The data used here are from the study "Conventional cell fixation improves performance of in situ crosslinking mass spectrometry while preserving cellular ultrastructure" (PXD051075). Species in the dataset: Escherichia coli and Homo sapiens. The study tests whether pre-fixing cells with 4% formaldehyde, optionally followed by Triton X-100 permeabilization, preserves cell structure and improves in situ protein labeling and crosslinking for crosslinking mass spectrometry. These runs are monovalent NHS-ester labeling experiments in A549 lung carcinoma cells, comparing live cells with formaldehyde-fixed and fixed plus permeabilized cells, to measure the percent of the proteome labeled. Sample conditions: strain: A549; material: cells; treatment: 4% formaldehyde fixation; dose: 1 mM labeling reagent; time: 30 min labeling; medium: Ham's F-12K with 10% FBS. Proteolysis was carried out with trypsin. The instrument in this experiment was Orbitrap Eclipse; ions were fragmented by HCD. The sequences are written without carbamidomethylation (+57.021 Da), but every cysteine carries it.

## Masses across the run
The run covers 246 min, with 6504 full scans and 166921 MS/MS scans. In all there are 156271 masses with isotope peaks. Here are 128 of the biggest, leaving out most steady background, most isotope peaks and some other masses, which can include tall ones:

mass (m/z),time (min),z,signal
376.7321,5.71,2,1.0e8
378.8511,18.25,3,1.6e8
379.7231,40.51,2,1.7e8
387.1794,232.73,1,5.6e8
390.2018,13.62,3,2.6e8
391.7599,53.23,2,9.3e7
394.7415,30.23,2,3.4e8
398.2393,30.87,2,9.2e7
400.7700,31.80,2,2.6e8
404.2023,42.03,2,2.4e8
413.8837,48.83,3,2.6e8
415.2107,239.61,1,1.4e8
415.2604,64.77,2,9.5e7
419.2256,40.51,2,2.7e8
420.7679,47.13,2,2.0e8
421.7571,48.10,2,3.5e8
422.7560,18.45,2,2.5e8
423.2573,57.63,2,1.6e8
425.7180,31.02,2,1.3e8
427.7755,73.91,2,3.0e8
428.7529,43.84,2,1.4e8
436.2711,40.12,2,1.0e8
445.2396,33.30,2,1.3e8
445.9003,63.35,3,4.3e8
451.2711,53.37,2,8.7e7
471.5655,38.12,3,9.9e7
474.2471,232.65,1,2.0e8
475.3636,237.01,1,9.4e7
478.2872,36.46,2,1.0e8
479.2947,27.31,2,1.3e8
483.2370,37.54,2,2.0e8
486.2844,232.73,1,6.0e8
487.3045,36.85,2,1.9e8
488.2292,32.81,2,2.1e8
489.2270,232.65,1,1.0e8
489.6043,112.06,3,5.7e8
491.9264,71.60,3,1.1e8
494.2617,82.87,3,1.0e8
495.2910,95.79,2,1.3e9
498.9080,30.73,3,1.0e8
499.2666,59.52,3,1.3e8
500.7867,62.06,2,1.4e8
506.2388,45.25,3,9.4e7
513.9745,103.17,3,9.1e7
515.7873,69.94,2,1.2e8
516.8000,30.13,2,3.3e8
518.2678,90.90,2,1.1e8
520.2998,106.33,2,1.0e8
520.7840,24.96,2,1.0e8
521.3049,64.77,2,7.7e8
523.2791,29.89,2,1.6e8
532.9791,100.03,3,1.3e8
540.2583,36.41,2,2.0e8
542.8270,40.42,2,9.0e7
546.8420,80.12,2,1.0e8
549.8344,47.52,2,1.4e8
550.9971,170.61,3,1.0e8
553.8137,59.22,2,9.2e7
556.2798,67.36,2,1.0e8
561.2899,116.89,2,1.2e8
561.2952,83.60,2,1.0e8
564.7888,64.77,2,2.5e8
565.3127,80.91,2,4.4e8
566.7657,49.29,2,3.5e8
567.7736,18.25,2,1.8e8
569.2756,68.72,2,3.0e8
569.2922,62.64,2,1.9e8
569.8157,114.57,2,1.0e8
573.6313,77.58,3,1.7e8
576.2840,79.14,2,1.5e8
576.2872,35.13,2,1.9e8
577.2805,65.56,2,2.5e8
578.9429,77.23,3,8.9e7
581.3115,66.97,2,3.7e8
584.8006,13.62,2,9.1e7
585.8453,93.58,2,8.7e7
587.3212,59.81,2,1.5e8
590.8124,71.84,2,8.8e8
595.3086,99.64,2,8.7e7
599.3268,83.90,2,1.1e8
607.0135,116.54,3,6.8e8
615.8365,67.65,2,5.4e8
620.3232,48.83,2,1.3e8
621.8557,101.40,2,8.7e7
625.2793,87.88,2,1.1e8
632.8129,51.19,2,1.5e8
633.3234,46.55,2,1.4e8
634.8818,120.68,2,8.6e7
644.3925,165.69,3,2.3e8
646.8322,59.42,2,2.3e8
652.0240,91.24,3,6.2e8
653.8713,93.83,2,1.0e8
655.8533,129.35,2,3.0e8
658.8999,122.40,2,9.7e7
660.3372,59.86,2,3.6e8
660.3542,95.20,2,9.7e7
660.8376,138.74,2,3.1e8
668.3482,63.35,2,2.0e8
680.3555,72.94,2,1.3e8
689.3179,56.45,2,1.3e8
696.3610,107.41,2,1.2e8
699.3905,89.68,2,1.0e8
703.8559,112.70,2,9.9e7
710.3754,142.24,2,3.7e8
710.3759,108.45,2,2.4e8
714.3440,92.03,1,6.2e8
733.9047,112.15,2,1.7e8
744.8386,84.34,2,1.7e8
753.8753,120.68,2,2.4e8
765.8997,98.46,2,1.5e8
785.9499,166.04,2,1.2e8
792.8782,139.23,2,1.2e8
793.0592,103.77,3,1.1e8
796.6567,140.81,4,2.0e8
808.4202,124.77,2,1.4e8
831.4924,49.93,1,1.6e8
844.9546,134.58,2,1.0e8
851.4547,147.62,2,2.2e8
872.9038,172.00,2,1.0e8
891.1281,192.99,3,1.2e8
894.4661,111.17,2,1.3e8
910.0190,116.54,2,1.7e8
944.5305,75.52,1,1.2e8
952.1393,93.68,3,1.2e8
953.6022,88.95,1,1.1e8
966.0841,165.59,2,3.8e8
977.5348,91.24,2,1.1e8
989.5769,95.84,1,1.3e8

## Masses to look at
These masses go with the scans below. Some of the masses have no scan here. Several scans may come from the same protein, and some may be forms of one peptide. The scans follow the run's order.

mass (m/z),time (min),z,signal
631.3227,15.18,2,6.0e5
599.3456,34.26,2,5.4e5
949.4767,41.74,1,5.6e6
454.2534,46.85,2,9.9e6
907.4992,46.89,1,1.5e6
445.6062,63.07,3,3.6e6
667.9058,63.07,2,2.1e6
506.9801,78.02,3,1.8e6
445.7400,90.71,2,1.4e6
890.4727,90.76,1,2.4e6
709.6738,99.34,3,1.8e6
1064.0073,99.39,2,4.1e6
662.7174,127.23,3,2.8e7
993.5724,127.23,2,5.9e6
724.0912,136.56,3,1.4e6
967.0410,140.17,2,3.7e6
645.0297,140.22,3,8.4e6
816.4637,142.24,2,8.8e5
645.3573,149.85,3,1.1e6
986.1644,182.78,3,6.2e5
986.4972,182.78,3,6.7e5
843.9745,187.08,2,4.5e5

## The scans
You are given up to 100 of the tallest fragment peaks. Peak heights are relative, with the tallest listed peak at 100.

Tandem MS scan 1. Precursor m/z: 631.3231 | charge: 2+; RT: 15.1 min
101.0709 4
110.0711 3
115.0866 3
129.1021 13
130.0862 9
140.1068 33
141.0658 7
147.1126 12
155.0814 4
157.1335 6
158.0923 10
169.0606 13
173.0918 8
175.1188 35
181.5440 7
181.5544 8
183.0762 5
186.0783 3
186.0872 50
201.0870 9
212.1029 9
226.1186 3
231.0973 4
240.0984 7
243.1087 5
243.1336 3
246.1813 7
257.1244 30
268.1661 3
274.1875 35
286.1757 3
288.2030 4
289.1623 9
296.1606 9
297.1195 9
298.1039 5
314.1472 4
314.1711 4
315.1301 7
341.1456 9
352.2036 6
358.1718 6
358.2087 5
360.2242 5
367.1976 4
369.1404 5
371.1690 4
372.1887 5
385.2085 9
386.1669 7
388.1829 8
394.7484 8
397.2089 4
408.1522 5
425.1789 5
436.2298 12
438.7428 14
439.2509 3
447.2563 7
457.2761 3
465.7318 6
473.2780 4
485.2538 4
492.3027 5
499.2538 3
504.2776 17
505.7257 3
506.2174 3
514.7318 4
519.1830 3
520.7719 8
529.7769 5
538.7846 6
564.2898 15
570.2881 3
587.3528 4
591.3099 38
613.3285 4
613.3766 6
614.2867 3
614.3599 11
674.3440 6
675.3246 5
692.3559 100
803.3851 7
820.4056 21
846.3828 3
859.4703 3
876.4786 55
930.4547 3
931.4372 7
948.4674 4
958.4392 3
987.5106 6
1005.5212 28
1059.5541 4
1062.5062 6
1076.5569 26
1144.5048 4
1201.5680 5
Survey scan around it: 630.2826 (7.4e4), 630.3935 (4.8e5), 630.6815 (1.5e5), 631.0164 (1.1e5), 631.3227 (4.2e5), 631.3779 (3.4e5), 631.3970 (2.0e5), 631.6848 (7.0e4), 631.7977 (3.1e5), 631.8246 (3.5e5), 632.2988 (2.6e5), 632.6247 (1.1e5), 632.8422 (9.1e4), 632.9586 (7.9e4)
Matched peaks: 129.1021 is y1-H2O, 130.0862 is y1-NH3, 147.1126 is y1, 158.0923 is a2, 169.0606 is b2-NH3, 173.0918 is int. AE-CO, 183.0762 is int. AE-H2O, 186.0872 is b2, 201.0870 is int. AE, 240.0984 is b3-NH3, 246.1813 is y2, 257.1244 is b3, 268.1661 is int. K[Propionyl]T-H2O, 286.1757 is int. K[Propionyl]T, 296.1606 is y6++, 297.1195 is int. NAE-H2O, 314.1711 is int. EK[Propionyl], 315.1301 is int. NAE, 358.1718 is a4, 360.2242 is y3, 367.1976 is int. AEK[Propionyl]-H2O, 369.1404 is b4-NH3, 385.2085 is int. AEK[Propionyl], 386.1669 is b4, 438.7428 is y8++, 447.2563 is y4, 499.2538 is int. NAEK[Propionyl], 504.2776 is y5, 529.7769 is y10-H2O++, 538.7846 is y10++, 570.2881 is b5, 591.3099 is y6, 674.3440 is y7-H2O, 675.3246 is y7-NH3, 692.3559 is y7, 876.4786 is y8, 987.5106 is y9-H2O, 1005.5212 is y9, 1076.5569 is y10
Potential peptides:
* ANAEK[Propionyl]TSGSNVK | fairly high
From: ATP synthase F(1) complex subunit epsilon, mitochondrial (ATP5F1E, P56381)

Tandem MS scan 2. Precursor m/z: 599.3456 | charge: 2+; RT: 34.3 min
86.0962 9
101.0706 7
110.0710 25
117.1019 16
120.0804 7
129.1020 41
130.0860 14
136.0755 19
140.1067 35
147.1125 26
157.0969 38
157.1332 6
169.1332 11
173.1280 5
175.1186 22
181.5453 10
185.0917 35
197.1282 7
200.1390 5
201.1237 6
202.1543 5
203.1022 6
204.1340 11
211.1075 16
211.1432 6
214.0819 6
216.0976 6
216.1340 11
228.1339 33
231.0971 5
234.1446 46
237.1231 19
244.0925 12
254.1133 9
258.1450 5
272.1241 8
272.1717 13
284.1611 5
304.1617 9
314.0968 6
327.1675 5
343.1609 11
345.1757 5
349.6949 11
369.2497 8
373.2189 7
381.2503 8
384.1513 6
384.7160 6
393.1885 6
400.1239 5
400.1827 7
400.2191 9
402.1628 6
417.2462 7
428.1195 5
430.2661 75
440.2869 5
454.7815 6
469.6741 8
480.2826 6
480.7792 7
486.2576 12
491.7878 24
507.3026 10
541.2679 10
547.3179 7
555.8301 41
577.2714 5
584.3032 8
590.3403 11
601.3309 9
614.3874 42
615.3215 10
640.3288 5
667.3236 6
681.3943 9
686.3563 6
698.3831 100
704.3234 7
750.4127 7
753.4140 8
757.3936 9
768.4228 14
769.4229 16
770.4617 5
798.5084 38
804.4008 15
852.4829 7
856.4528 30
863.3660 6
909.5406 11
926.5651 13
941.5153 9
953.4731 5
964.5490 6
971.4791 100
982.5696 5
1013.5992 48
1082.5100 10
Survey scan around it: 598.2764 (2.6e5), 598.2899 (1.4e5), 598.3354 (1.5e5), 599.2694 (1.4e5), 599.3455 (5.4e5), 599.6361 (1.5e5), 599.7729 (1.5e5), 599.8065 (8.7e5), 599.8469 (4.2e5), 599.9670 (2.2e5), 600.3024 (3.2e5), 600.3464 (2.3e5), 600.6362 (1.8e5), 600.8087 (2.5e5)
Matched peaks: 101.0706 is imm Q, 129.1020 is y1-H2O, 130.0860 is y1-NH3, 147.1125 is y1, 157.0969 is a2, 185.0917 is b2, 216.1340 is y2-H2O, 234.1446 is y2, 254.1133 is b3-H2O, 272.1241 is b3, 284.1611 is int. PVS, 381.2503 is int. K[Propionyl]PV, 384.7160 is b6++, 400.1827 is b4, 400.2191 is int. SQK[Propionyl], 430.2661 is y4, 454.7815 is y7-H2O++, 507.3026 is y8++, 547.3179 is y9-NH3++, 555.8301 is y9++, 584.3032 is b5, 590.3403 is prec-H2O++, 614.3874 is y5, 681.3943 is int. PSQK[Propionyl]K[Propionyl], 750.4127 is b6-H2O, 768.4228 is b6, 798.5084 is y6, 909.5406 is y7-NH3, 926.5651 is y7, 964.5490 is b8, 1013.5992 is y8
Potential peptides:
* SPSQK[Propionyl]K[Propionyl]PVSK | fairly high
From: Core histone macro-H2A.1 (MACROH2A1, O75367)

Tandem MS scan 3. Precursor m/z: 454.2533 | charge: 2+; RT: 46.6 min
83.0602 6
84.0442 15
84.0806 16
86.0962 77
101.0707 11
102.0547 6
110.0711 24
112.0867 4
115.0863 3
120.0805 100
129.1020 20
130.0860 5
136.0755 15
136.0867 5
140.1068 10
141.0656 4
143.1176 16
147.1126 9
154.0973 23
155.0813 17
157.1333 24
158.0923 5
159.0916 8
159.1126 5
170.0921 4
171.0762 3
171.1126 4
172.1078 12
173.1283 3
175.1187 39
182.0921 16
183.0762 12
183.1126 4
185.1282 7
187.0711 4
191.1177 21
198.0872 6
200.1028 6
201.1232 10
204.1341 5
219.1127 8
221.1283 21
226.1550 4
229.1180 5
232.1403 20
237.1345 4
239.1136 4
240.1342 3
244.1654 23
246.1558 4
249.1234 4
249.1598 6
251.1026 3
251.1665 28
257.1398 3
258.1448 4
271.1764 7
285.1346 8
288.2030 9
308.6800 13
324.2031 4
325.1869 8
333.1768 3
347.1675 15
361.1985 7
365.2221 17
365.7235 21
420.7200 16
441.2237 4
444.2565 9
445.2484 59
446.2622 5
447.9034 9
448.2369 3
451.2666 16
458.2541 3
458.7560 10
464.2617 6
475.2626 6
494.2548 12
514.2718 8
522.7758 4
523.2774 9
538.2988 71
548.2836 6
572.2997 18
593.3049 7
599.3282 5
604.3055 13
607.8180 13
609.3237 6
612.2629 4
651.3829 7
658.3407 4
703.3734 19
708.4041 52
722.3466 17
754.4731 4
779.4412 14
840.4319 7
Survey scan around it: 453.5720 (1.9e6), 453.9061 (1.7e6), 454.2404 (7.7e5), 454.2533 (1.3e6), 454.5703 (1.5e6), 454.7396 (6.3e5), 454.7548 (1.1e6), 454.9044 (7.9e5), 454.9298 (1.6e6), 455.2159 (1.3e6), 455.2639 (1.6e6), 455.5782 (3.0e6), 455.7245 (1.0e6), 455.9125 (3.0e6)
Matched peaks: 84.0442 is imm Q-NH3, 86.0962 is imm L/I, 101.0707 is a1, 112.0867 is imm R-NH3, 136.0755 is imm Y, 158.0923 is y1-NH3, 172.1078 is a2, 175.1187 is y1, 182.0921 is b2-H2O, 183.0762 is b2-NH3, 200.1028 is b2, 239.1136 is b3-H2O, 240.1342 is int. GLS-H2O, 258.1448 is int. GLS, 271.1764 is y2-NH3, 288.2030 is y2, 445.2484 is prec-H2O++, 451.2666 is y3, 538.2988 is y4, 651.3829 is y5, 708.4041 is y6, 779.4412 is y7
Potential peptides:
* QAGLSYIR | high
From: ATP synthase F(1) complex subunit epsilon, mitochondrial (ATP5F1E, P56381) (or a close relative)

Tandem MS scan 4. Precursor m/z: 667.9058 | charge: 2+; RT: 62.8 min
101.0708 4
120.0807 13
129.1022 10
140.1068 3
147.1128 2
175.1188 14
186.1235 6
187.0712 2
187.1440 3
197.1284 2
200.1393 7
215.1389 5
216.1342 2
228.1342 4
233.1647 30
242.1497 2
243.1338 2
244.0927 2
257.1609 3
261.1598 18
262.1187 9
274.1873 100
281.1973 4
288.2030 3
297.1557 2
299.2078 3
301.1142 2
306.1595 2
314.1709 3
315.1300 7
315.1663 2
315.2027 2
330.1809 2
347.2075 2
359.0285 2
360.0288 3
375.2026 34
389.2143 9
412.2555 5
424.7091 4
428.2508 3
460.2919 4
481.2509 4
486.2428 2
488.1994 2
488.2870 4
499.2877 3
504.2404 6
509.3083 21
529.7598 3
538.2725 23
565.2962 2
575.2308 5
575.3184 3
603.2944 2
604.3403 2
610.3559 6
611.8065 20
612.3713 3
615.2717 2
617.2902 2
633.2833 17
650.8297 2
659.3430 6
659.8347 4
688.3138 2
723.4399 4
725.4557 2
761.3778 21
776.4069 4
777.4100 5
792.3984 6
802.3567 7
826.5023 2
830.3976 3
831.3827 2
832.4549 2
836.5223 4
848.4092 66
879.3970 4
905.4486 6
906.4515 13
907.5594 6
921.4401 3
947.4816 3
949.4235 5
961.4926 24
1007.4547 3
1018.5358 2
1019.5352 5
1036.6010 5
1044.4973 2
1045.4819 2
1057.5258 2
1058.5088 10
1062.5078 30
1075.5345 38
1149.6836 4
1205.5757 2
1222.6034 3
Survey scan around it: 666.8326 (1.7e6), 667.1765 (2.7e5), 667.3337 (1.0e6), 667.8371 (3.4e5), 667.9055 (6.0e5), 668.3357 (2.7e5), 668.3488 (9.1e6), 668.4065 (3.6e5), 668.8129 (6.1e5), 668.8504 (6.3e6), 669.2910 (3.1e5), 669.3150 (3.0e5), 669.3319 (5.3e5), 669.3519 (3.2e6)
Matched peaks: 129.1022 is y1-H2O, 147.1128 is y1, 186.1235 is b2, 200.1393 is y2-H2O, 281.1973 is b3-H2O, 299.2078 is b3, 315.2027 is y3, 412.2555 is y4, 428.2508 is b4, 499.2877 is b5, 509.3083 is y5, 610.3559 is y6, 612.3713 is b6, 723.4399 is y7, 725.4557 is b7, 826.5023 is b8, 836.5223 is y8, 907.5594 is y9, 1036.6010 is y10, 1149.6836 is y11
Potential peptides:
* GKLEAIITPPPAK | fairly high
From: Core histone macro-H2A.1 (MACROH2A1, O75367)
Apparently also in the isolation window: LFNLSKEDDVR, 2+, precursor 668.35. Ions: 175.1188 is y1, 261.1598 is b2, 274.1873 is y2, 375.2026 is b3, 389.2143 is y3, 488.2870 is b4, 504.2404 is y4, 575.3184 is b5, 633.2833 is y5, 761.3778 is y6, 832.4549 is b7, 848.4092 is y7, 947.4816 is b8, 961.4926 is y8, 1062.5078 is b9, 1075.5345 is y9, 1222.6034 is y10

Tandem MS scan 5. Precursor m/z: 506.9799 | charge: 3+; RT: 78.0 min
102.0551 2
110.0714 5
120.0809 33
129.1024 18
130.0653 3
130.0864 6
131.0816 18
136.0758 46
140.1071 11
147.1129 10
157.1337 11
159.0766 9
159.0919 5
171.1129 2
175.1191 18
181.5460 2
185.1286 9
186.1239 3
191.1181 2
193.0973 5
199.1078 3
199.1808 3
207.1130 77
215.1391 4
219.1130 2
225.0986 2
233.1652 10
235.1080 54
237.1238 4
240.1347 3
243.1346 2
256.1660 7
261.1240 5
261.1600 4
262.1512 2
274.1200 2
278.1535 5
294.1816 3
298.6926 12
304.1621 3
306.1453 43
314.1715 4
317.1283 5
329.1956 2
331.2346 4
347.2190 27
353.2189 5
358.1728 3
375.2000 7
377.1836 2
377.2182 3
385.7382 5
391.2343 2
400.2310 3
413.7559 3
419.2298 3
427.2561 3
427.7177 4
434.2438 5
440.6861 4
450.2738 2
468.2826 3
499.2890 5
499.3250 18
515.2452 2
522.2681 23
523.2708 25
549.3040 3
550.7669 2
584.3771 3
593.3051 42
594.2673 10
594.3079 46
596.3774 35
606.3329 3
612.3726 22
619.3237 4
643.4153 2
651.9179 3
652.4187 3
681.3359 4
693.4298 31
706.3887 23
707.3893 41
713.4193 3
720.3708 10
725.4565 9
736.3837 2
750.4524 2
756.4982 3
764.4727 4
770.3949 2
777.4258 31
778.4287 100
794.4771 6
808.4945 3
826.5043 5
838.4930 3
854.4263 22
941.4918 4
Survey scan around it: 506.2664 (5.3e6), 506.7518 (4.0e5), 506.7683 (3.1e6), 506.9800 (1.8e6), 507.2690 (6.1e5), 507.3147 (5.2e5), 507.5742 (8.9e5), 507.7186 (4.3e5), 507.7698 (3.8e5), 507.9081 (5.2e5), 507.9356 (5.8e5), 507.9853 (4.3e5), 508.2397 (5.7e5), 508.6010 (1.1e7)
Against scan 4, the neutral mass is about 184.12 Da heavier. Recurring here: scan 4's b2, b5, b6, b7, b8 and y1. Shifted by that mass: scan 4's y3 to 499.3250 (y4 here), y4 to 596.3774 (y5 here), y5 to 693.4298 (y6 here), y6 to 794.4771 (y7 here).
Matched peaks: 102.0551 is imm E, 129.1024 is y1-H2O, 130.0864 is y1-NH3, 147.1129 is y1, 186.1239 is b2, 298.6926 is y5++, 331.2346 is y2, 347.2190 is y6++, 413.7559 is b8++, 499.2890 is b5, 499.3250 is y4, 584.3771 is a6, 596.3774 is y5, 612.3726 is b6, 693.4298 is y6, 725.4565 is b7, 794.4771 is y7, 808.4945 is b8-H2O, 826.5043 is b8
Potential peptides:
* GKLEAIITPPPAK[Propionyl]K | fairly high
From: Core histone macro-H2A.1 (MACROH2A1, O75367)

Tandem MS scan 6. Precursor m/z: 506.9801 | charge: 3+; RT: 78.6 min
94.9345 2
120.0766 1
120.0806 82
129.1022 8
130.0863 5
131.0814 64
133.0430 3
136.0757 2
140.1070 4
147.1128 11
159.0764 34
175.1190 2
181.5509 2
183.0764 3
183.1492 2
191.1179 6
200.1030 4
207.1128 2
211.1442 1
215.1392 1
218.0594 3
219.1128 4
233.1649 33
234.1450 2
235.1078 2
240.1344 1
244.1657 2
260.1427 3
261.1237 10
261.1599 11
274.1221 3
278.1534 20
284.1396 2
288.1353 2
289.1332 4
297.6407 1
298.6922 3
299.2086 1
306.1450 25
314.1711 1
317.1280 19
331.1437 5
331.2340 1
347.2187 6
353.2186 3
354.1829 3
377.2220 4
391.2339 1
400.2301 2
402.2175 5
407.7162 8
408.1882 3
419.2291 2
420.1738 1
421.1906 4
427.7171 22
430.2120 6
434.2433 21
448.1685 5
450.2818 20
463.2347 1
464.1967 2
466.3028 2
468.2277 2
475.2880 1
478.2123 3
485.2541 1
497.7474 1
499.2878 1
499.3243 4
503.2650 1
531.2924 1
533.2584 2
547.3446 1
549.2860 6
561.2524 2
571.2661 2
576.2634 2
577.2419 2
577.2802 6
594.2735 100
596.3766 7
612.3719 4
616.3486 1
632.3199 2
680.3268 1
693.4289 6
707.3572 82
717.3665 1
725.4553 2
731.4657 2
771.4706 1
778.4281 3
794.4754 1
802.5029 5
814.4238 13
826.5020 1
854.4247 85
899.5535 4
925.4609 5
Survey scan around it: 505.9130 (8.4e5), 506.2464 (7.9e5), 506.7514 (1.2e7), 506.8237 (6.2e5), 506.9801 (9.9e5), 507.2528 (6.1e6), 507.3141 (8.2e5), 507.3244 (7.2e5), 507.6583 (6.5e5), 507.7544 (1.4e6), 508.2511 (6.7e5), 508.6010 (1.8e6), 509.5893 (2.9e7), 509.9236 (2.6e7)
Matched peaks: 129.1022 is y1-H2O, 130.0863 is y1-NH3, 147.1128 is y1, 298.6922 is y5++, 299.2086 is b3, 331.2340 is y2, 347.2187 is y6++, 499.2878 is b5, 499.3243 is y4, 596.3766 is y5, 612.3719 is b6, 693.4289 is y6, 725.4553 is b7, 794.4754 is y7, 826.5020 is b8
Potential peptides:
* GKLEAIITPPPAK[Propionyl]K | low
From: Core histone macro-H2A.1 (MACROH2A1, O75367), if the peptide is right

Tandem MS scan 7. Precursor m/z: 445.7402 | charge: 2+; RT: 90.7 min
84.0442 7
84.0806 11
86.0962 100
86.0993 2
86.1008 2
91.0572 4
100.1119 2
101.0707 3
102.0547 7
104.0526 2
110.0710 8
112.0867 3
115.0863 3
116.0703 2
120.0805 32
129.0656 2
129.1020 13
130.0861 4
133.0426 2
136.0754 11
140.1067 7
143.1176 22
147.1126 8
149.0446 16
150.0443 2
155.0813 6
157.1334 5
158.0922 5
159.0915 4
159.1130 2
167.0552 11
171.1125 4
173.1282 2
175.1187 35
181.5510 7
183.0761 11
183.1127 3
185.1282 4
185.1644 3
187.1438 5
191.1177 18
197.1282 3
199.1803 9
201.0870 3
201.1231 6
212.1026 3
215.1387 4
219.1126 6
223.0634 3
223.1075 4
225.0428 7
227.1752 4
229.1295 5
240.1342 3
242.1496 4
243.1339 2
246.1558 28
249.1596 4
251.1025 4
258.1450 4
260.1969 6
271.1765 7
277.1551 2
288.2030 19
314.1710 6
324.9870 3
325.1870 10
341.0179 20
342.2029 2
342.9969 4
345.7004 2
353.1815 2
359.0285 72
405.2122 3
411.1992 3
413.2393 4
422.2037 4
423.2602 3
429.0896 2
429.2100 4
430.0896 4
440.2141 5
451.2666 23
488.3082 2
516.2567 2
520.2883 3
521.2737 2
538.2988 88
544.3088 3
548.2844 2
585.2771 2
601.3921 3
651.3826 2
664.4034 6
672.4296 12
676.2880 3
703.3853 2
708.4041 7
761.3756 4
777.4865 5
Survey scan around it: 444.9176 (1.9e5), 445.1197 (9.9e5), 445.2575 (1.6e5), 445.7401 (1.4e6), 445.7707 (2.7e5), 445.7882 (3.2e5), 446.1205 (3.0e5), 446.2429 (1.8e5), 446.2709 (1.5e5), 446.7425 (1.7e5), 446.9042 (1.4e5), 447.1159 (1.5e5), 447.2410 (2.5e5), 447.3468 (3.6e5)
Relative to scan 3, this peptide measures about 17.03 Da lighter. The peaks in common include scan 3's y1, y2, y3, y4, y5 and y6. Moved by the same mass: scan 3's b2 to 183.0761.
Matched peaks: 84.0442 is a1, 86.0962 is imm L/I, 101.0707 is imm Q, 112.0867 is imm R-NH3, 136.0754 is imm Y, 155.0813 is a2, 158.0922 is y1-NH3, 175.1187 is y1, 183.0761 is b2, 212.1026 is a3, 240.1342 is int. GLS-H2O, 242.1496 is int. AGL, 258.1450 is int. GLS, 271.1765 is y2-NH3, 288.2030 is y2, 325.1870 is a4, 345.7004 is y6-H2O++, 353.1815 is b4, 422.2037 is b5-H2O, 440.2141 is b5, 451.2666 is y3, 520.2883 is y4-H2O, 521.2737 is y4-NH3, 538.2988 is y4, 651.3826 is y5, 708.4041 is y6
Potential peptides:
* [Gln->pyro-Glu]-QAGLSYIR | high
From: ATP synthase F(1) complex subunit epsilon, mitochondrial (ATP5F1E, P56381) (or a close relative)

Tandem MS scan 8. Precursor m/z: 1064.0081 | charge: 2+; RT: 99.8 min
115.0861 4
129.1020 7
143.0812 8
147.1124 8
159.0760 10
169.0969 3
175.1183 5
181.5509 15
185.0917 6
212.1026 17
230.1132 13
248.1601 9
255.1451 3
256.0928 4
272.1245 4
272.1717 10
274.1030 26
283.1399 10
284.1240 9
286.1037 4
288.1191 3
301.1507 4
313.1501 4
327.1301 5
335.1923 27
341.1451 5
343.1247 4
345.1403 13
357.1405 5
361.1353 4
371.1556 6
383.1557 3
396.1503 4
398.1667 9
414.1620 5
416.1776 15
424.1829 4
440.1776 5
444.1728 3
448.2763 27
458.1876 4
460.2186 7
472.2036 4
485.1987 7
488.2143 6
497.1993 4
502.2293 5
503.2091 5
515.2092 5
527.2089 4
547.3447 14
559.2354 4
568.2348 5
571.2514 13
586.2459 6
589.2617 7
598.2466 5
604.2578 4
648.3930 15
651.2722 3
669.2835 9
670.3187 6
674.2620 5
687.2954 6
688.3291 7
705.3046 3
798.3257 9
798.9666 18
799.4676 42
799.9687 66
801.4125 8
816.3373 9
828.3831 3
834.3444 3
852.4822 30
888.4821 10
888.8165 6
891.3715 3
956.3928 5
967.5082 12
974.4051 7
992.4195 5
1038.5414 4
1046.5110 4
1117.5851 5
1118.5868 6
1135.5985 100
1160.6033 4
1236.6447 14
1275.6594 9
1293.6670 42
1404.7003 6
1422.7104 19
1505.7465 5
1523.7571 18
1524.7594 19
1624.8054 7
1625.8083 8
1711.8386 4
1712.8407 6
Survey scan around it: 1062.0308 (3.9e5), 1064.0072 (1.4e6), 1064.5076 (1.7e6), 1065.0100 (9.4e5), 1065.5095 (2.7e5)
Matched peaks: 115.0861 is a2, 129.1020 is y1-H2O, 143.0812 is b2, 147.1124 is y1, 159.0760 is int. AS, 169.0969 is int. PA, 212.1026 is b3-H2O, 230.1132 is b3, 248.1601 is y2, 256.0928 is int. SAD-H2O, 274.1030 is int. SAD, 283.1399 is b4-H2O, 284.1240 is int. PAD, 288.1191 is int. TEG, 301.1507 is b4, 335.1923 is y3, 341.1451 is int. PADG, 345.1403 is int. ASAD, 361.1353 is int. SADS, 398.1667 is b5-H2O, 416.1776 is b5, 448.2763 is y4, 485.1987 is b6-H2O, 488.2143 is int. PADGF, 503.2091 is b6, 547.3447 is y5, 586.2459 is b7-H2O, 589.2617 is int. PADGFT, 604.2578 is b7, 648.3930 is y6, 687.2954 is b8-H2O, 705.3046 is b8, 816.3373 is b9-H2O, 834.3444 is b9, 852.4822 is y8, 891.3715 is b10, 967.5082 is y9, 974.4051 is b11-H2O, 992.4195 is b11, 1038.5414 is y10, 1117.5851 is y11-H2O, 1118.5868 is y11-H2O M+1, 1135.5985 is y11, 1236.6447 is y12, 1275.6594 is y13-H2O, 1293.6670 is y13, 1404.7003 is y14-H2O, 1422.7104 is y14, 1505.7465 is y15-H2O, 1523.7571 is y15, 1524.7594 is y15 M+1, 1624.8054 is y16, 1625.8083 is y16 M+1, 1711.8386 is y17, 1712.8407 is y17 M+1
Potential peptides:
* AASADSTTEGTPADGFTVLSTK | high
From: Core histone macro-H2A.1 (MACROH2A1, O75367)

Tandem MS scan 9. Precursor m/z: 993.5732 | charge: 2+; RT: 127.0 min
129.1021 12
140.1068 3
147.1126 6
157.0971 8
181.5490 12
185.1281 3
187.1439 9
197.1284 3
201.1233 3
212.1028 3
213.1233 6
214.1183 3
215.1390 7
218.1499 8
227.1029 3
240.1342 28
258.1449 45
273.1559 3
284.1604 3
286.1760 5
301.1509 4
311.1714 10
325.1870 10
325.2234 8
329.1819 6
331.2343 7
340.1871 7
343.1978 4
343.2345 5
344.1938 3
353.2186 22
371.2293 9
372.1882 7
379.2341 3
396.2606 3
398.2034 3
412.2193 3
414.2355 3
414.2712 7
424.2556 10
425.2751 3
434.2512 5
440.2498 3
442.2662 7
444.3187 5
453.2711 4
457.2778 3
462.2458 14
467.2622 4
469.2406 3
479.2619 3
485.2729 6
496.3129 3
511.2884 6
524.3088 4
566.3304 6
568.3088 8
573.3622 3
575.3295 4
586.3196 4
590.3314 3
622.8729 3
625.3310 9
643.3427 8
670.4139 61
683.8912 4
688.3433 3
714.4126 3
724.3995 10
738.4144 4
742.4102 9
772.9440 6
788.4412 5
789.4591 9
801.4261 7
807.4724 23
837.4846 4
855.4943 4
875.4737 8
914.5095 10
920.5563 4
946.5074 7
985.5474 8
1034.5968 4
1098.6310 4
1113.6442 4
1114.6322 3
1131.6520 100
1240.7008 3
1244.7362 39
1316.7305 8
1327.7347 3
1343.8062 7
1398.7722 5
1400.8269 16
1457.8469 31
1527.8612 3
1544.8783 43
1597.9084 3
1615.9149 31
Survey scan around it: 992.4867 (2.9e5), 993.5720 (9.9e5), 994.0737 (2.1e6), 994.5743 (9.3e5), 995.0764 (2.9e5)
Matched peaks: 129.1021 is a2, 147.1126 is y1, 157.0971 is b2, 185.1281 is int. IA, 187.1439 is int. TI-CO, 197.1284 is int. TI-H2O, 201.1233 is y2-NH3, 212.1028 is int. PN, 214.1183 is int. GGV, 215.1390 is int. TI, 218.1499 is y2, 227.1029 is int. PE, 240.1342 is b3-H2O, 258.1449 is b3, 286.1760 is int. TIA, 301.1509 is int. SGGV, 325.1870 is int. LPN, 329.1819 is int. IASG, 331.2343 is y3, 340.1871 is int. PEL, 343.2345 is a4, 353.2186 is b4-H2O, 371.2293 is b4, 414.2712 is a5, 424.2556 is b5-H2O, 442.2662 is b5, 444.3187 is y4, 453.2711 is int. PELL, 462.2458 is int. PNIH, 511.2884 is b6-H2O, 524.3088 is int. PELLA, 566.3304 is y10++, 568.3088 is b7-H2O, 573.3622 is y5, 586.3196 is b7, 622.8729 is y11++, 625.3310 is b8-H2O, 643.3427 is b8, 670.4139 is y6, 688.3433 is int. PNIHPE, 714.4126 is a9, 724.3995 is b9-H2O, 742.4102 is b9, 772.9440 is y15++, 789.4591 is y7-H2O, 807.4724 is y7, 837.4846 is b10-H2O, 855.4943 is b10, 920.5563 is y8, 1034.5968 is y9, 1113.6442 is y10-H2O, 1114.6322 is y10-NH3, 1131.6520 is y10, 1244.7362 is y11, 1316.7305 is b14, 1343.8062 is y12, 1400.8269 is y13, 1457.8469 is y14, 1527.8612 is y15-NH3, 1544.8783 is y15, 1597.9084 is y16-H2O, 1615.9149 is y16
Potential peptides:
* GVTIASGGVLPNIHPELLAK | high
From: Core histone macro-H2A.1 (MACROH2A1, O75367)

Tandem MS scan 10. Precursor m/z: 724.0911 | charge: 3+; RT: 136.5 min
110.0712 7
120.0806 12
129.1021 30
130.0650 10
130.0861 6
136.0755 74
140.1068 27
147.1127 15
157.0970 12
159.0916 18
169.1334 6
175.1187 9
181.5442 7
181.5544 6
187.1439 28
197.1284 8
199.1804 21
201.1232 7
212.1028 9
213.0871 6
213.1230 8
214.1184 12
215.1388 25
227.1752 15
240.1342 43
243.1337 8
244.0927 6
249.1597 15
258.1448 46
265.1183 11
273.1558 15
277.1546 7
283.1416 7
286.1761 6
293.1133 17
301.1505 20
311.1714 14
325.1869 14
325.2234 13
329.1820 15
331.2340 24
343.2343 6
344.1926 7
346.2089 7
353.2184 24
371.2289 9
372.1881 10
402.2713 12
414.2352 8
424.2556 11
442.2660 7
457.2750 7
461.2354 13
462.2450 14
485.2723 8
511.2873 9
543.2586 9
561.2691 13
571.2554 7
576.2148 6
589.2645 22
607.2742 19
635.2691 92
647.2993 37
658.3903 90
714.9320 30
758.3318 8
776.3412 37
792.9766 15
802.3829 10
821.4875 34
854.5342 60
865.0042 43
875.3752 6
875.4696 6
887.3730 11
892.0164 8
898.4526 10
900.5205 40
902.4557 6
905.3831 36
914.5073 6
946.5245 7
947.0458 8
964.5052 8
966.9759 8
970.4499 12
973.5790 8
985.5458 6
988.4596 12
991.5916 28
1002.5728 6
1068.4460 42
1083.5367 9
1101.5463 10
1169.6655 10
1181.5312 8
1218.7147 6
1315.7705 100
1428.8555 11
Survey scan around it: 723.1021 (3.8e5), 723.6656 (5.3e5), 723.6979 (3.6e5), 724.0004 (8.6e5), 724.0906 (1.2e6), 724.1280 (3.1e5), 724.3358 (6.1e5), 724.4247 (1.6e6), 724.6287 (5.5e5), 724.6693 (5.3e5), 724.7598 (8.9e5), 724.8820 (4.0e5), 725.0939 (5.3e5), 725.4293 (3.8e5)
Compared with scan 9, this peptide measures about 184.12 Da heavier. Recurring here: that scan's b2, b3, b4, b5 and y1. Shifted by that mass: scan 9's y2 to 402.2713 (y3 here), y6 to 854.5342 (y7 here), y7 to 991.5916 (y8 here), y9 to 1218.7147 (y10 here), y10 to 1315.7705 (y11 here).
Matched peaks: 110.0712 is imm H, 129.1021 is a2, 130.0861 is y1-NH3, 147.1127 is y1, 157.0970 is b2, 187.1439 is int. TI-CO, 197.1284 is int. TI-H2O, 199.1804 is int. LL-CO, 201.1232 is int. VT, 212.1028 is int. PN, 214.1184 is int. GGV, 215.1388 is int. TI, 227.1752 is int. LL, 240.1342 is b3-H2O, 243.1337 is int. EL, 258.1448 is b3, 286.1761 is int. TIA, 301.1505 is int. SGGV, 325.1869 is int. LPN, 329.1820 is int. IASG, 331.2340 is y2, 343.2343 is a4, 353.2184 is b4-H2O, 371.2289 is b4, 402.2713 is y3, 424.2556 is b5-H2O, 442.2660 is b5, 462.2450 is int. PNIH, 511.2873 is b6-H2O, 658.3903 is y11++, 714.9320 is y12++, 792.9766 is y14++, 821.4875 is y15++, 854.5342 is y7, 865.0042 is y16++, 892.0164 is y17-NH3++, 900.5205 is y17++, 973.5790 is y8-H2O, 991.5916 is y8, 1218.7147 is y10, 1315.7705 is y11, 1428.8555 is y12
Potential peptides:
* GVTIASGGVLPNIHPELLAK[Propionyl]K | fairly high
From: Core histone macro-H2A.1 (MACROH2A1, O75367)

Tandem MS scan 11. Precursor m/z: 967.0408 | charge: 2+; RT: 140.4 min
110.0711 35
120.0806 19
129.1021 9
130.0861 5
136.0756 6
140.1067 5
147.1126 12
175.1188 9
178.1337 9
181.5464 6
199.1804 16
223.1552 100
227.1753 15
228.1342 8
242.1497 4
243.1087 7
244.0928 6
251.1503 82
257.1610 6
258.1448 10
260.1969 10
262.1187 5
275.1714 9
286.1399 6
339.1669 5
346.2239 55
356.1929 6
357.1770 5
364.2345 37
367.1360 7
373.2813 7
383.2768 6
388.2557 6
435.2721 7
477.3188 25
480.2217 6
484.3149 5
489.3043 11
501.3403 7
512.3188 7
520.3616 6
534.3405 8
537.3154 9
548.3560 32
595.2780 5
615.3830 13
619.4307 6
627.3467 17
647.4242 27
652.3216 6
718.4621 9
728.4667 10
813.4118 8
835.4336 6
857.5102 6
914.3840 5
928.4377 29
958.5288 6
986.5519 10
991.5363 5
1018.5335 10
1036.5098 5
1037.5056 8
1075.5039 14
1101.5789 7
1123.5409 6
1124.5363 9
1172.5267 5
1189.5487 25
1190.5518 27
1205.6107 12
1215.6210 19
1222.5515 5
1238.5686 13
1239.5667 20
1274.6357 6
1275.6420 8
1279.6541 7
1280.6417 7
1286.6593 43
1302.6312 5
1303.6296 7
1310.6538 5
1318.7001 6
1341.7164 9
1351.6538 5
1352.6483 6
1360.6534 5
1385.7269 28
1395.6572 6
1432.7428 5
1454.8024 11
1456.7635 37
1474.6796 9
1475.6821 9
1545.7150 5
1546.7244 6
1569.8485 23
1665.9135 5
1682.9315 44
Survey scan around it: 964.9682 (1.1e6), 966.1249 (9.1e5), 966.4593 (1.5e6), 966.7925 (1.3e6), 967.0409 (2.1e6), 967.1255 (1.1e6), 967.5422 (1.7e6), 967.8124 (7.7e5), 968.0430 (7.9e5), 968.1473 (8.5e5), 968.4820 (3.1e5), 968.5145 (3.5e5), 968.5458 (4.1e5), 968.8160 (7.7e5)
Matched peaks: 110.0711 is imm H, 129.1021 is y1-H2O, 130.0861 is y1-NH3, 147.1126 is y1, 199.1804 is int. IL-CO, 223.1552 is a2, 227.1753 is int. IL, 228.1342 is int. LN, 242.1497 is int. QL, 243.1087 is int. NQ, 251.1503 is b2, 260.1969 is y2, 339.1669 is int. ELN-H2O, 346.2239 is b3-H2O, 356.1929 is int. LNQ, 357.1770 is int. ELN, 364.2345 is b3, 373.2813 is y3, 477.3188 is b4, 484.3149 is y4-NH3, 501.3403 is y4, 520.3616 is a5, 548.3560 is b5, 615.3830 is y5, 619.4307 is a6, 647.4242 is b6, 718.4621 is b7, 728.4667 is y6, 857.5102 is y7, 958.5288 is prec-NH3++, 986.5519 is y8, 1101.5789 is y9, 1205.6107 is b11, 1215.6210 is y10, 1286.6593 is y11, 1318.7001 is b12, 1385.7269 is y12, 1432.7428 is b13, 1456.7635 is y13, 1569.8485 is y14, 1665.9135 is y15-NH3, 1682.9315 is y15
Potential peptides:
* HILLAVANDEELNQLLK | high
From: Core histone macro-H2A.1 (MACROH2A1, O75367) (or a close relative)
Apparently also in the isolation window: RLLEDGEDFNLGDALDSSNSMQTIQK, 3+, precursor 966.12. Ions: 275.1714 is y2, 383.2768 is b3, 388.2557 is y3, 489.3043 is y4, 512.3188 is b4, 627.3467 is b5, 813.4118 is b7, 835.4336 is y7, 928.4377 is b8, 1036.5098 is y9, 1075.5039 is b9, 1123.5409 is y10, 1189.5487 is b10, 1238.5686 is y11, 1302.6312 is b11, 1351.6538 is y12, 1474.6796 is b13, 1545.7150 is b14

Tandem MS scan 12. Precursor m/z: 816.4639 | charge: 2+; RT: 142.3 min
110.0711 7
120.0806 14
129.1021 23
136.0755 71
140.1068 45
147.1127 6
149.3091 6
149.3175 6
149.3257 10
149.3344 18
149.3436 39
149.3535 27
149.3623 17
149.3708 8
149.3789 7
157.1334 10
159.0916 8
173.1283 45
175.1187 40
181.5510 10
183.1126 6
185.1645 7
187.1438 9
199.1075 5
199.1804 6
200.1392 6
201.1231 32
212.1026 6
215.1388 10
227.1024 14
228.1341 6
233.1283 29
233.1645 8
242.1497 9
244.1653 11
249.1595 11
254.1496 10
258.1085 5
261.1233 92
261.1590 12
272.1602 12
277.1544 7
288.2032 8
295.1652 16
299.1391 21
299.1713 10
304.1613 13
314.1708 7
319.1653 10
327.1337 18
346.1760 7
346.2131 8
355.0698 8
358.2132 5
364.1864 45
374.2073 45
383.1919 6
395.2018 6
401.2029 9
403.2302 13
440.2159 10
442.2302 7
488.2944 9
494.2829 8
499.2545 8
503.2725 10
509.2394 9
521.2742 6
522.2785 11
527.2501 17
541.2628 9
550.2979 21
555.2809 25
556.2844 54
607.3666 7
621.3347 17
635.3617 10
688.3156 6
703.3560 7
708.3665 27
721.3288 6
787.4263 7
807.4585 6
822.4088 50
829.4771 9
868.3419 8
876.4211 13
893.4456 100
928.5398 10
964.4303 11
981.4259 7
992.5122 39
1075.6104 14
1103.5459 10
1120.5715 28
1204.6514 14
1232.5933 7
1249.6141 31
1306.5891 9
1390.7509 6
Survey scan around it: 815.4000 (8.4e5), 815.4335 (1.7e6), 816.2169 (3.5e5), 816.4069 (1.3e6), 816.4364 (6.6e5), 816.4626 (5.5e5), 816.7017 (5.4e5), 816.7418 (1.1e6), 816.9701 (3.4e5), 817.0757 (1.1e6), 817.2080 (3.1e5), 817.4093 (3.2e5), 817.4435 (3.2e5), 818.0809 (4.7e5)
Matched peaks: 120.0806 is imm F, 157.1334 is a1, 175.1187 is y1, 242.1497 is b2, 288.2032 is y2, 299.1713 is b3, 829.4771 is y7, 928.5398 is y8, 1075.6104 is y9, 1204.6514 is y10
Potential peptides:
* K[Propionyl]GGKEFVEAVLELR with an M+1 precursor | low
From: Core histone macro-H2A.1 (MACROH2A1, O75367), if the peptide is right

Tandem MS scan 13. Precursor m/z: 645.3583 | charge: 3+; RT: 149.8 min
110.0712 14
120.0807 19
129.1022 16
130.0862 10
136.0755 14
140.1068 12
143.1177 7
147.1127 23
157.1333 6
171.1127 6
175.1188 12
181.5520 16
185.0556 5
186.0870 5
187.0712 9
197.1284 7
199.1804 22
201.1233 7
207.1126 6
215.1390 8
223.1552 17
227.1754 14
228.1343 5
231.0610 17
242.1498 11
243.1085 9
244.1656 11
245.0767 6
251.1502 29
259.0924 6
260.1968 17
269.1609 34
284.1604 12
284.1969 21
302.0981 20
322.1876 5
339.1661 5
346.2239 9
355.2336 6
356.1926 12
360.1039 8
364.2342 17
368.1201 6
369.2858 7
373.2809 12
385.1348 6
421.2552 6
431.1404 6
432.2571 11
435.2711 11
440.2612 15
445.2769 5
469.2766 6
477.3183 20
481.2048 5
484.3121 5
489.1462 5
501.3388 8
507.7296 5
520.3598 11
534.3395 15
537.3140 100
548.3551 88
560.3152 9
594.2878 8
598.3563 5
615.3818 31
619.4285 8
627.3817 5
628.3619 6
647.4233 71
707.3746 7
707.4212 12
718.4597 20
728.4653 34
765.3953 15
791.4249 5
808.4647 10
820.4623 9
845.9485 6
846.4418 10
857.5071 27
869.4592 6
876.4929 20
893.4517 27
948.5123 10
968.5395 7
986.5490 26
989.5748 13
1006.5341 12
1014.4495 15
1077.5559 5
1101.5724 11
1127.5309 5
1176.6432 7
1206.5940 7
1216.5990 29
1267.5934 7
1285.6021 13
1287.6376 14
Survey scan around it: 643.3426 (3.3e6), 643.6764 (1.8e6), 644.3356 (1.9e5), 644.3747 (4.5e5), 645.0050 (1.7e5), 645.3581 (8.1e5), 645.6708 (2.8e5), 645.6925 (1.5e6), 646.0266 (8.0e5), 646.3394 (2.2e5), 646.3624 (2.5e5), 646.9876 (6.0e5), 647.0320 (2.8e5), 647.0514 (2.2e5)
Compared with scan 11, this peptide measures about 0.99 Da heavier. The peaks in common include scan 11's y2, y3, y4, y5, y6, y7, y8 and y9. Moved by the same mass: scan 11's b11 to 1206.5940, y10 to 1216.5990, y11 to 1287.6376.
Matched peaks: 110.0712 is imm H, 129.1022 is y1-H2O, 130.0862 is y1-NH3, 143.1177 is int. AV-CO, 147.1127 is y1, 171.1127 is int. AV, 187.0712 is int. AN[Deamidated], 199.1804 is int. IL-CO, 223.1552 is a2, 227.1754 is int. IL, 228.1343 is int. LN, 231.0610 is int. N[Deamidated]D, 242.1498 is int. QL, 243.1085 is int. NQ, 245.0767 is int. DE, 251.1502 is b2, 259.0924 is int. EE, 260.1968 is y2, 284.1969 is int. LAV, 302.0981 is int. AN[Deamidated]D, 346.2239 is b3-H2O, 355.2336 is int. QLL, 356.1926 is int. LNQ, 360.1039 is int. N[Deamidated]DE, 364.2342 is b3, 373.2809 is y3, 431.1404 is int. AN[Deamidated]DE, 469.2766 is int. LNQL, 477.3183 is b4, 484.3121 is y4-NH3, 489.1462 is int. N[Deamidated]DEE, 501.3388 is y4, 520.3598 is a5, 548.3551 is b5, 598.3563 is y5-NH3, 615.3818 is y5, 619.4285 is a6, 647.4233 is b6, 718.4597 is b7, 728.4653 is y6, 857.5071 is y7, 948.5123 is b9, 968.5395 is y8-H2O, 986.5490 is y8, 1077.5559 is b10, 1101.5724 is y9, 1206.5940 is b11, 1216.5990 is y10, 1287.6376 is y11
Potential peptides:
* HILLAVAN[Deamidated]DEELNQLLK | high
From: Core histone macro-H2A.1 (MACROH2A1, O75367) (or a close relative)

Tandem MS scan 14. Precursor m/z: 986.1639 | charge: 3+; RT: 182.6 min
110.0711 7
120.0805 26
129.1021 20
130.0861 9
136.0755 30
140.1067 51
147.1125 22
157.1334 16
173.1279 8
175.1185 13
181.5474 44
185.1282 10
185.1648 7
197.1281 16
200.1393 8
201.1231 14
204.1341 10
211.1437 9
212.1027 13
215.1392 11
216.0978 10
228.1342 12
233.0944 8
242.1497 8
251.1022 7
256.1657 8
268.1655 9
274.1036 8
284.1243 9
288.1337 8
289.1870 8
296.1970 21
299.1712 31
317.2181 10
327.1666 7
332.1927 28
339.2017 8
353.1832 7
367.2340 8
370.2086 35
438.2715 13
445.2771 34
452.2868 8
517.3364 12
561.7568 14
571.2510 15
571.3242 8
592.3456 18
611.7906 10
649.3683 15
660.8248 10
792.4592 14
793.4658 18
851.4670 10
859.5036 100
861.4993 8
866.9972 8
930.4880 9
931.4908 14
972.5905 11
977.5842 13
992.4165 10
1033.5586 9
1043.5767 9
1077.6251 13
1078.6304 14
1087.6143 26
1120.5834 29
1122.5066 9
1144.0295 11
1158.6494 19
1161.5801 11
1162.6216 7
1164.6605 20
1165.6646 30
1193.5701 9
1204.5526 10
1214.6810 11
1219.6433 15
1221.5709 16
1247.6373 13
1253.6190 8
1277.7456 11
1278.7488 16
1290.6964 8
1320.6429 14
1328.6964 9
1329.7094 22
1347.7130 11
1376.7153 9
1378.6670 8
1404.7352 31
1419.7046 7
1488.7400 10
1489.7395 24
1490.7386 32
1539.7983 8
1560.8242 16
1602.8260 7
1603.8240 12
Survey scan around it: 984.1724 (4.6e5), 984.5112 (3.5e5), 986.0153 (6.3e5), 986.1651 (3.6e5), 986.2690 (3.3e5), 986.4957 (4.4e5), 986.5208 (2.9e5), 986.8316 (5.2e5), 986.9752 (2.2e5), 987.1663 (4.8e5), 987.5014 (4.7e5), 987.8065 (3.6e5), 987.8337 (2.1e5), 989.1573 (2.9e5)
Matched peaks: 120.0805 is imm F, 129.1021 is y1-H2O, 130.0861 is y1-NH3, 147.1125 is y1, 212.1027 is b3-H2O, 332.1927 is y3, 445.2771 is y4, 592.3456 is y5, 792.4592 is y7, 992.4165 is b11, 1033.5586 is y19++, 1077.6251 is y9, 1078.6304 is y9 M+1, 1164.6605 is y10, 1277.7456 is y11, 1278.7488 is y11 M+1
Potential peptides:
* AASADSTTEGTPADGFTVLSTK[Propionyl]SLFLGQK | low
From: Core histone macro-H2A.1 (MACROH2A1, O75367), if the peptide is right

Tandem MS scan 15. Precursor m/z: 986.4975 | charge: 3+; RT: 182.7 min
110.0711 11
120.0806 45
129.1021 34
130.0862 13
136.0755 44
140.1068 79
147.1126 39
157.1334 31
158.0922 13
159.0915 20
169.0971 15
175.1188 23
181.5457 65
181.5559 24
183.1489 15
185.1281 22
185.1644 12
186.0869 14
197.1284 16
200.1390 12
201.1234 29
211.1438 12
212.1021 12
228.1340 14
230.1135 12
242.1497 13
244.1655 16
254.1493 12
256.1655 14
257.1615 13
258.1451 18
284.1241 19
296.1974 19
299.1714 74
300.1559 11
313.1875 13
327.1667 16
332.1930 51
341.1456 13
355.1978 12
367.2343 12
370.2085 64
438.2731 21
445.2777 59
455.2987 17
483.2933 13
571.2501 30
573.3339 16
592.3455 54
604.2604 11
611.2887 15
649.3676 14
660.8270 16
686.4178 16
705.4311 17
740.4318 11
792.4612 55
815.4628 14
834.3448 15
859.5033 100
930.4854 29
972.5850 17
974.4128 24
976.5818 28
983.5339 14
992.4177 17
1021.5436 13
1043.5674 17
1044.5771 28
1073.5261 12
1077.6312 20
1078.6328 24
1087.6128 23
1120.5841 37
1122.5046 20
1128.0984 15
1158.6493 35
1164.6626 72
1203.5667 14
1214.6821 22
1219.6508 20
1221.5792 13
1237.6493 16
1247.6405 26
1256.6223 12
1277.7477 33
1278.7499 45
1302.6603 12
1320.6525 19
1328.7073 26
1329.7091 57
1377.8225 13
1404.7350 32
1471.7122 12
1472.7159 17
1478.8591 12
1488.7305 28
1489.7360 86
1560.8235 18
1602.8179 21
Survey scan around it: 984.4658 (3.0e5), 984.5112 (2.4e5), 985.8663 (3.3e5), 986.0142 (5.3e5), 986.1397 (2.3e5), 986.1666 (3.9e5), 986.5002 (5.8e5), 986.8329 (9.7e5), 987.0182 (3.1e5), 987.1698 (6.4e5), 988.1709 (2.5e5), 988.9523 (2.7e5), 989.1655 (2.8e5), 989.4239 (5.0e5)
Matched peaks: 120.0806 is imm F, 129.1021 is y1-H2O, 130.0862 is y1-NH3, 147.1126 is y1, 212.1021 is b3-H2O, 230.1135 is b3, 257.1615 is y2-H2O, 258.1451 is y2-NH3, 284.1241 is int. PAD, 299.1714 is int. LGQ, 327.1667 is int. GTPA, 332.1930 is y3, 341.1456 is int. PADG, 445.2777 is y4, 592.3455 is y5, 604.2604 is b7, 705.4311 is y6, 792.4612 is y7, 834.3448 is b9, 974.4128 is b11-H2O, 976.5818 is y8, 992.4177 is b11, 1077.6312 is y9, 1078.6328 is y9 M+1, 1164.6626 is y10, 1277.7477 is y11, 1278.7499 is y11 M+1
Potential peptides:
* AASADSTTEGTPADGFTVLSTK[Propionyl]SLFLGQK with an M+1 precursor | fairly high
From: Core histone macro-H2A.1 (MACROH2A1, O75367)

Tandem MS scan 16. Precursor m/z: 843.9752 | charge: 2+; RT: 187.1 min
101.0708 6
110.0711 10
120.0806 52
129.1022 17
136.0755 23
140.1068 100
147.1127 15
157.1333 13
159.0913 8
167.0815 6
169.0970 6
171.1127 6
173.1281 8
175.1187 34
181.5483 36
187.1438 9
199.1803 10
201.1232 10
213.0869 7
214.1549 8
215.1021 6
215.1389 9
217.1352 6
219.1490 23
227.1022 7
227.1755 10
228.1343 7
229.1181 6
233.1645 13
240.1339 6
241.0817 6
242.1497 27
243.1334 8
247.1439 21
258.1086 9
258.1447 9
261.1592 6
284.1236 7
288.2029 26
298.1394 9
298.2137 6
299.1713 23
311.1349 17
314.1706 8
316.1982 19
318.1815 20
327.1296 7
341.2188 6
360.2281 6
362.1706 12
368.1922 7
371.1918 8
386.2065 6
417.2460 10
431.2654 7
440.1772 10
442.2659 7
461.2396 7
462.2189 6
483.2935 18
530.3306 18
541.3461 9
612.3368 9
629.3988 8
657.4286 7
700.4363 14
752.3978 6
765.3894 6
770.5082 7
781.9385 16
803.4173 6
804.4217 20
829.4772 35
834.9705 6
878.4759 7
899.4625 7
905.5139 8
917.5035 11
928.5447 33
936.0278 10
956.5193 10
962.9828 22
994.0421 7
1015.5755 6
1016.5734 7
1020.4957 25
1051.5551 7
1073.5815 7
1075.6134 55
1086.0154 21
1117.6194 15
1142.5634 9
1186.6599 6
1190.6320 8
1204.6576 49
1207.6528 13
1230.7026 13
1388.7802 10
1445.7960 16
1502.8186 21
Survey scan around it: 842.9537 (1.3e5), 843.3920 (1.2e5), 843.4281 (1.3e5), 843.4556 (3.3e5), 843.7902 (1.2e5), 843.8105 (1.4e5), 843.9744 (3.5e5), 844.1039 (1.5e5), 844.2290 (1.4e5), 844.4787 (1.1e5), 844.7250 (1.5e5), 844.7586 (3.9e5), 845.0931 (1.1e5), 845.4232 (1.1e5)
Matched peaks: 120.0806 is imm F, 157.1333 is a1, 175.1187 is y1, 214.1549 is a2, 242.1497 is b2, 288.2029 is y2, 299.1713 is b3, 371.1918 is int. GK[Propionyl]E, 417.2460 is y3, 461.2396 is int. K[Propionyl]EF, 483.2935 is b4, 530.3306 is y4, 612.3368 is b5, 629.3988 is y5, 700.4363 is y6, 829.4772 is y7, 834.9705 is prec-H2O++, 928.5447 is y8, 1075.6134 is y9, 1204.6576 is y10, 1388.7802 is y11, 1445.7960 is y12, 1502.8186 is y13
Potential peptides:
* K[Propionyl]GGK[Propionyl]EFVEAVLELR | fairly high
From: Core histone macro-H2A.1 (MACROH2A1, O75367)

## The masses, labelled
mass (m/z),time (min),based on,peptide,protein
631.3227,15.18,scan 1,ANAEK[Propionyl]TSGSNVK,ATP5F1E
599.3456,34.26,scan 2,SPSQK[Propionyl]K[Propionyl]PVSK,MACROH2A1
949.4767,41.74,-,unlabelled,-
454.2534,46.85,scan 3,QAGLSYIR,ATP5F1E (or a close relative)
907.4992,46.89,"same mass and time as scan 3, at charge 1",QAGLSYIR,ATP5F1E (or a close relative)
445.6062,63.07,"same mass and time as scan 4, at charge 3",GKLEAIITPPPAK,MACROH2A1
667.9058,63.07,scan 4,GKLEAIITPPPAK,MACROH2A1
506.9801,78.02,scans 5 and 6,GKLEAIITPPPAK[Propionyl]K,MACROH2A1
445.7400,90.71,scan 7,[Gln->pyro-Glu]-QAGLSYIR,ATP5F1E (or a close relative)
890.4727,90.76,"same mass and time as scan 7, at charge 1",[Gln->pyro-Glu]-QAGLSYIR,ATP5F1E (or a close relative)
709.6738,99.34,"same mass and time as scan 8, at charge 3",AASADSTTEGTPADGFTVLSTK,MACROH2A1
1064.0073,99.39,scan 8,AASADSTTEGTPADGFTVLSTK,MACROH2A1
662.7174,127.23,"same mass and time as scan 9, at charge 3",GVTIASGGVLPNIHPELLAK,MACROH2A1
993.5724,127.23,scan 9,GVTIASGGVLPNIHPELLAK,MACROH2A1
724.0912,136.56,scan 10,GVTIASGGVLPNIHPELLAK[Propionyl]K,MACROH2A1
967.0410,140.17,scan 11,HILLAVANDEELNQLLK,MACROH2A1 (or a close relative)
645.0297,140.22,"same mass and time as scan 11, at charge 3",HILLAVANDEELNQLLK,MACROH2A1 (or a close relative)
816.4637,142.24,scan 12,K[Propionyl]GGKEFVEAVLELR with an M+1 precursor (only a guess),"MACROH2A1, if the peptide is right"
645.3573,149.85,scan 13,HILLAVAN[Deamidated]DEELNQLLK,MACROH2A1 (or a close relative)
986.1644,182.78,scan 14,AASADSTTEGTPADGFTVLSTK[Propionyl]SLFLGQK (only a guess),"MACROH2A1, if the peptide is right"
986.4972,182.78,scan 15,AASADSTTEGTPADGFTVLSTK[Propionyl]SLFLGQK with an M+1 precursor,MACROH2A1
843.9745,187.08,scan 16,K[Propionyl]GGK[Propionyl]EFVEAVLELR,MACROH2A1

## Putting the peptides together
- Scans 1, 3 and 7: 2 peptides of ATP synthase F(1) complex subunit epsilon, mitochondrial (ATP5F1E, P56381). These scans cover residues 7-14 and 33-44 of its 51 residues. 1 of the peptides could also come from a close relative.
- Scans 2, 4, 5, 8, 9, 10, 11, 13, 15 and 16: 9 peptides of Core histone macro-H2A.1 (MACROH2A1, O75367). These scans cover residues 80-117, 122-135, 138-147, 168-196 and 233-246 of its 369 residues. 1 of the peptides could also come from a close relative. Scans 6, 12 and 14 may belong here too.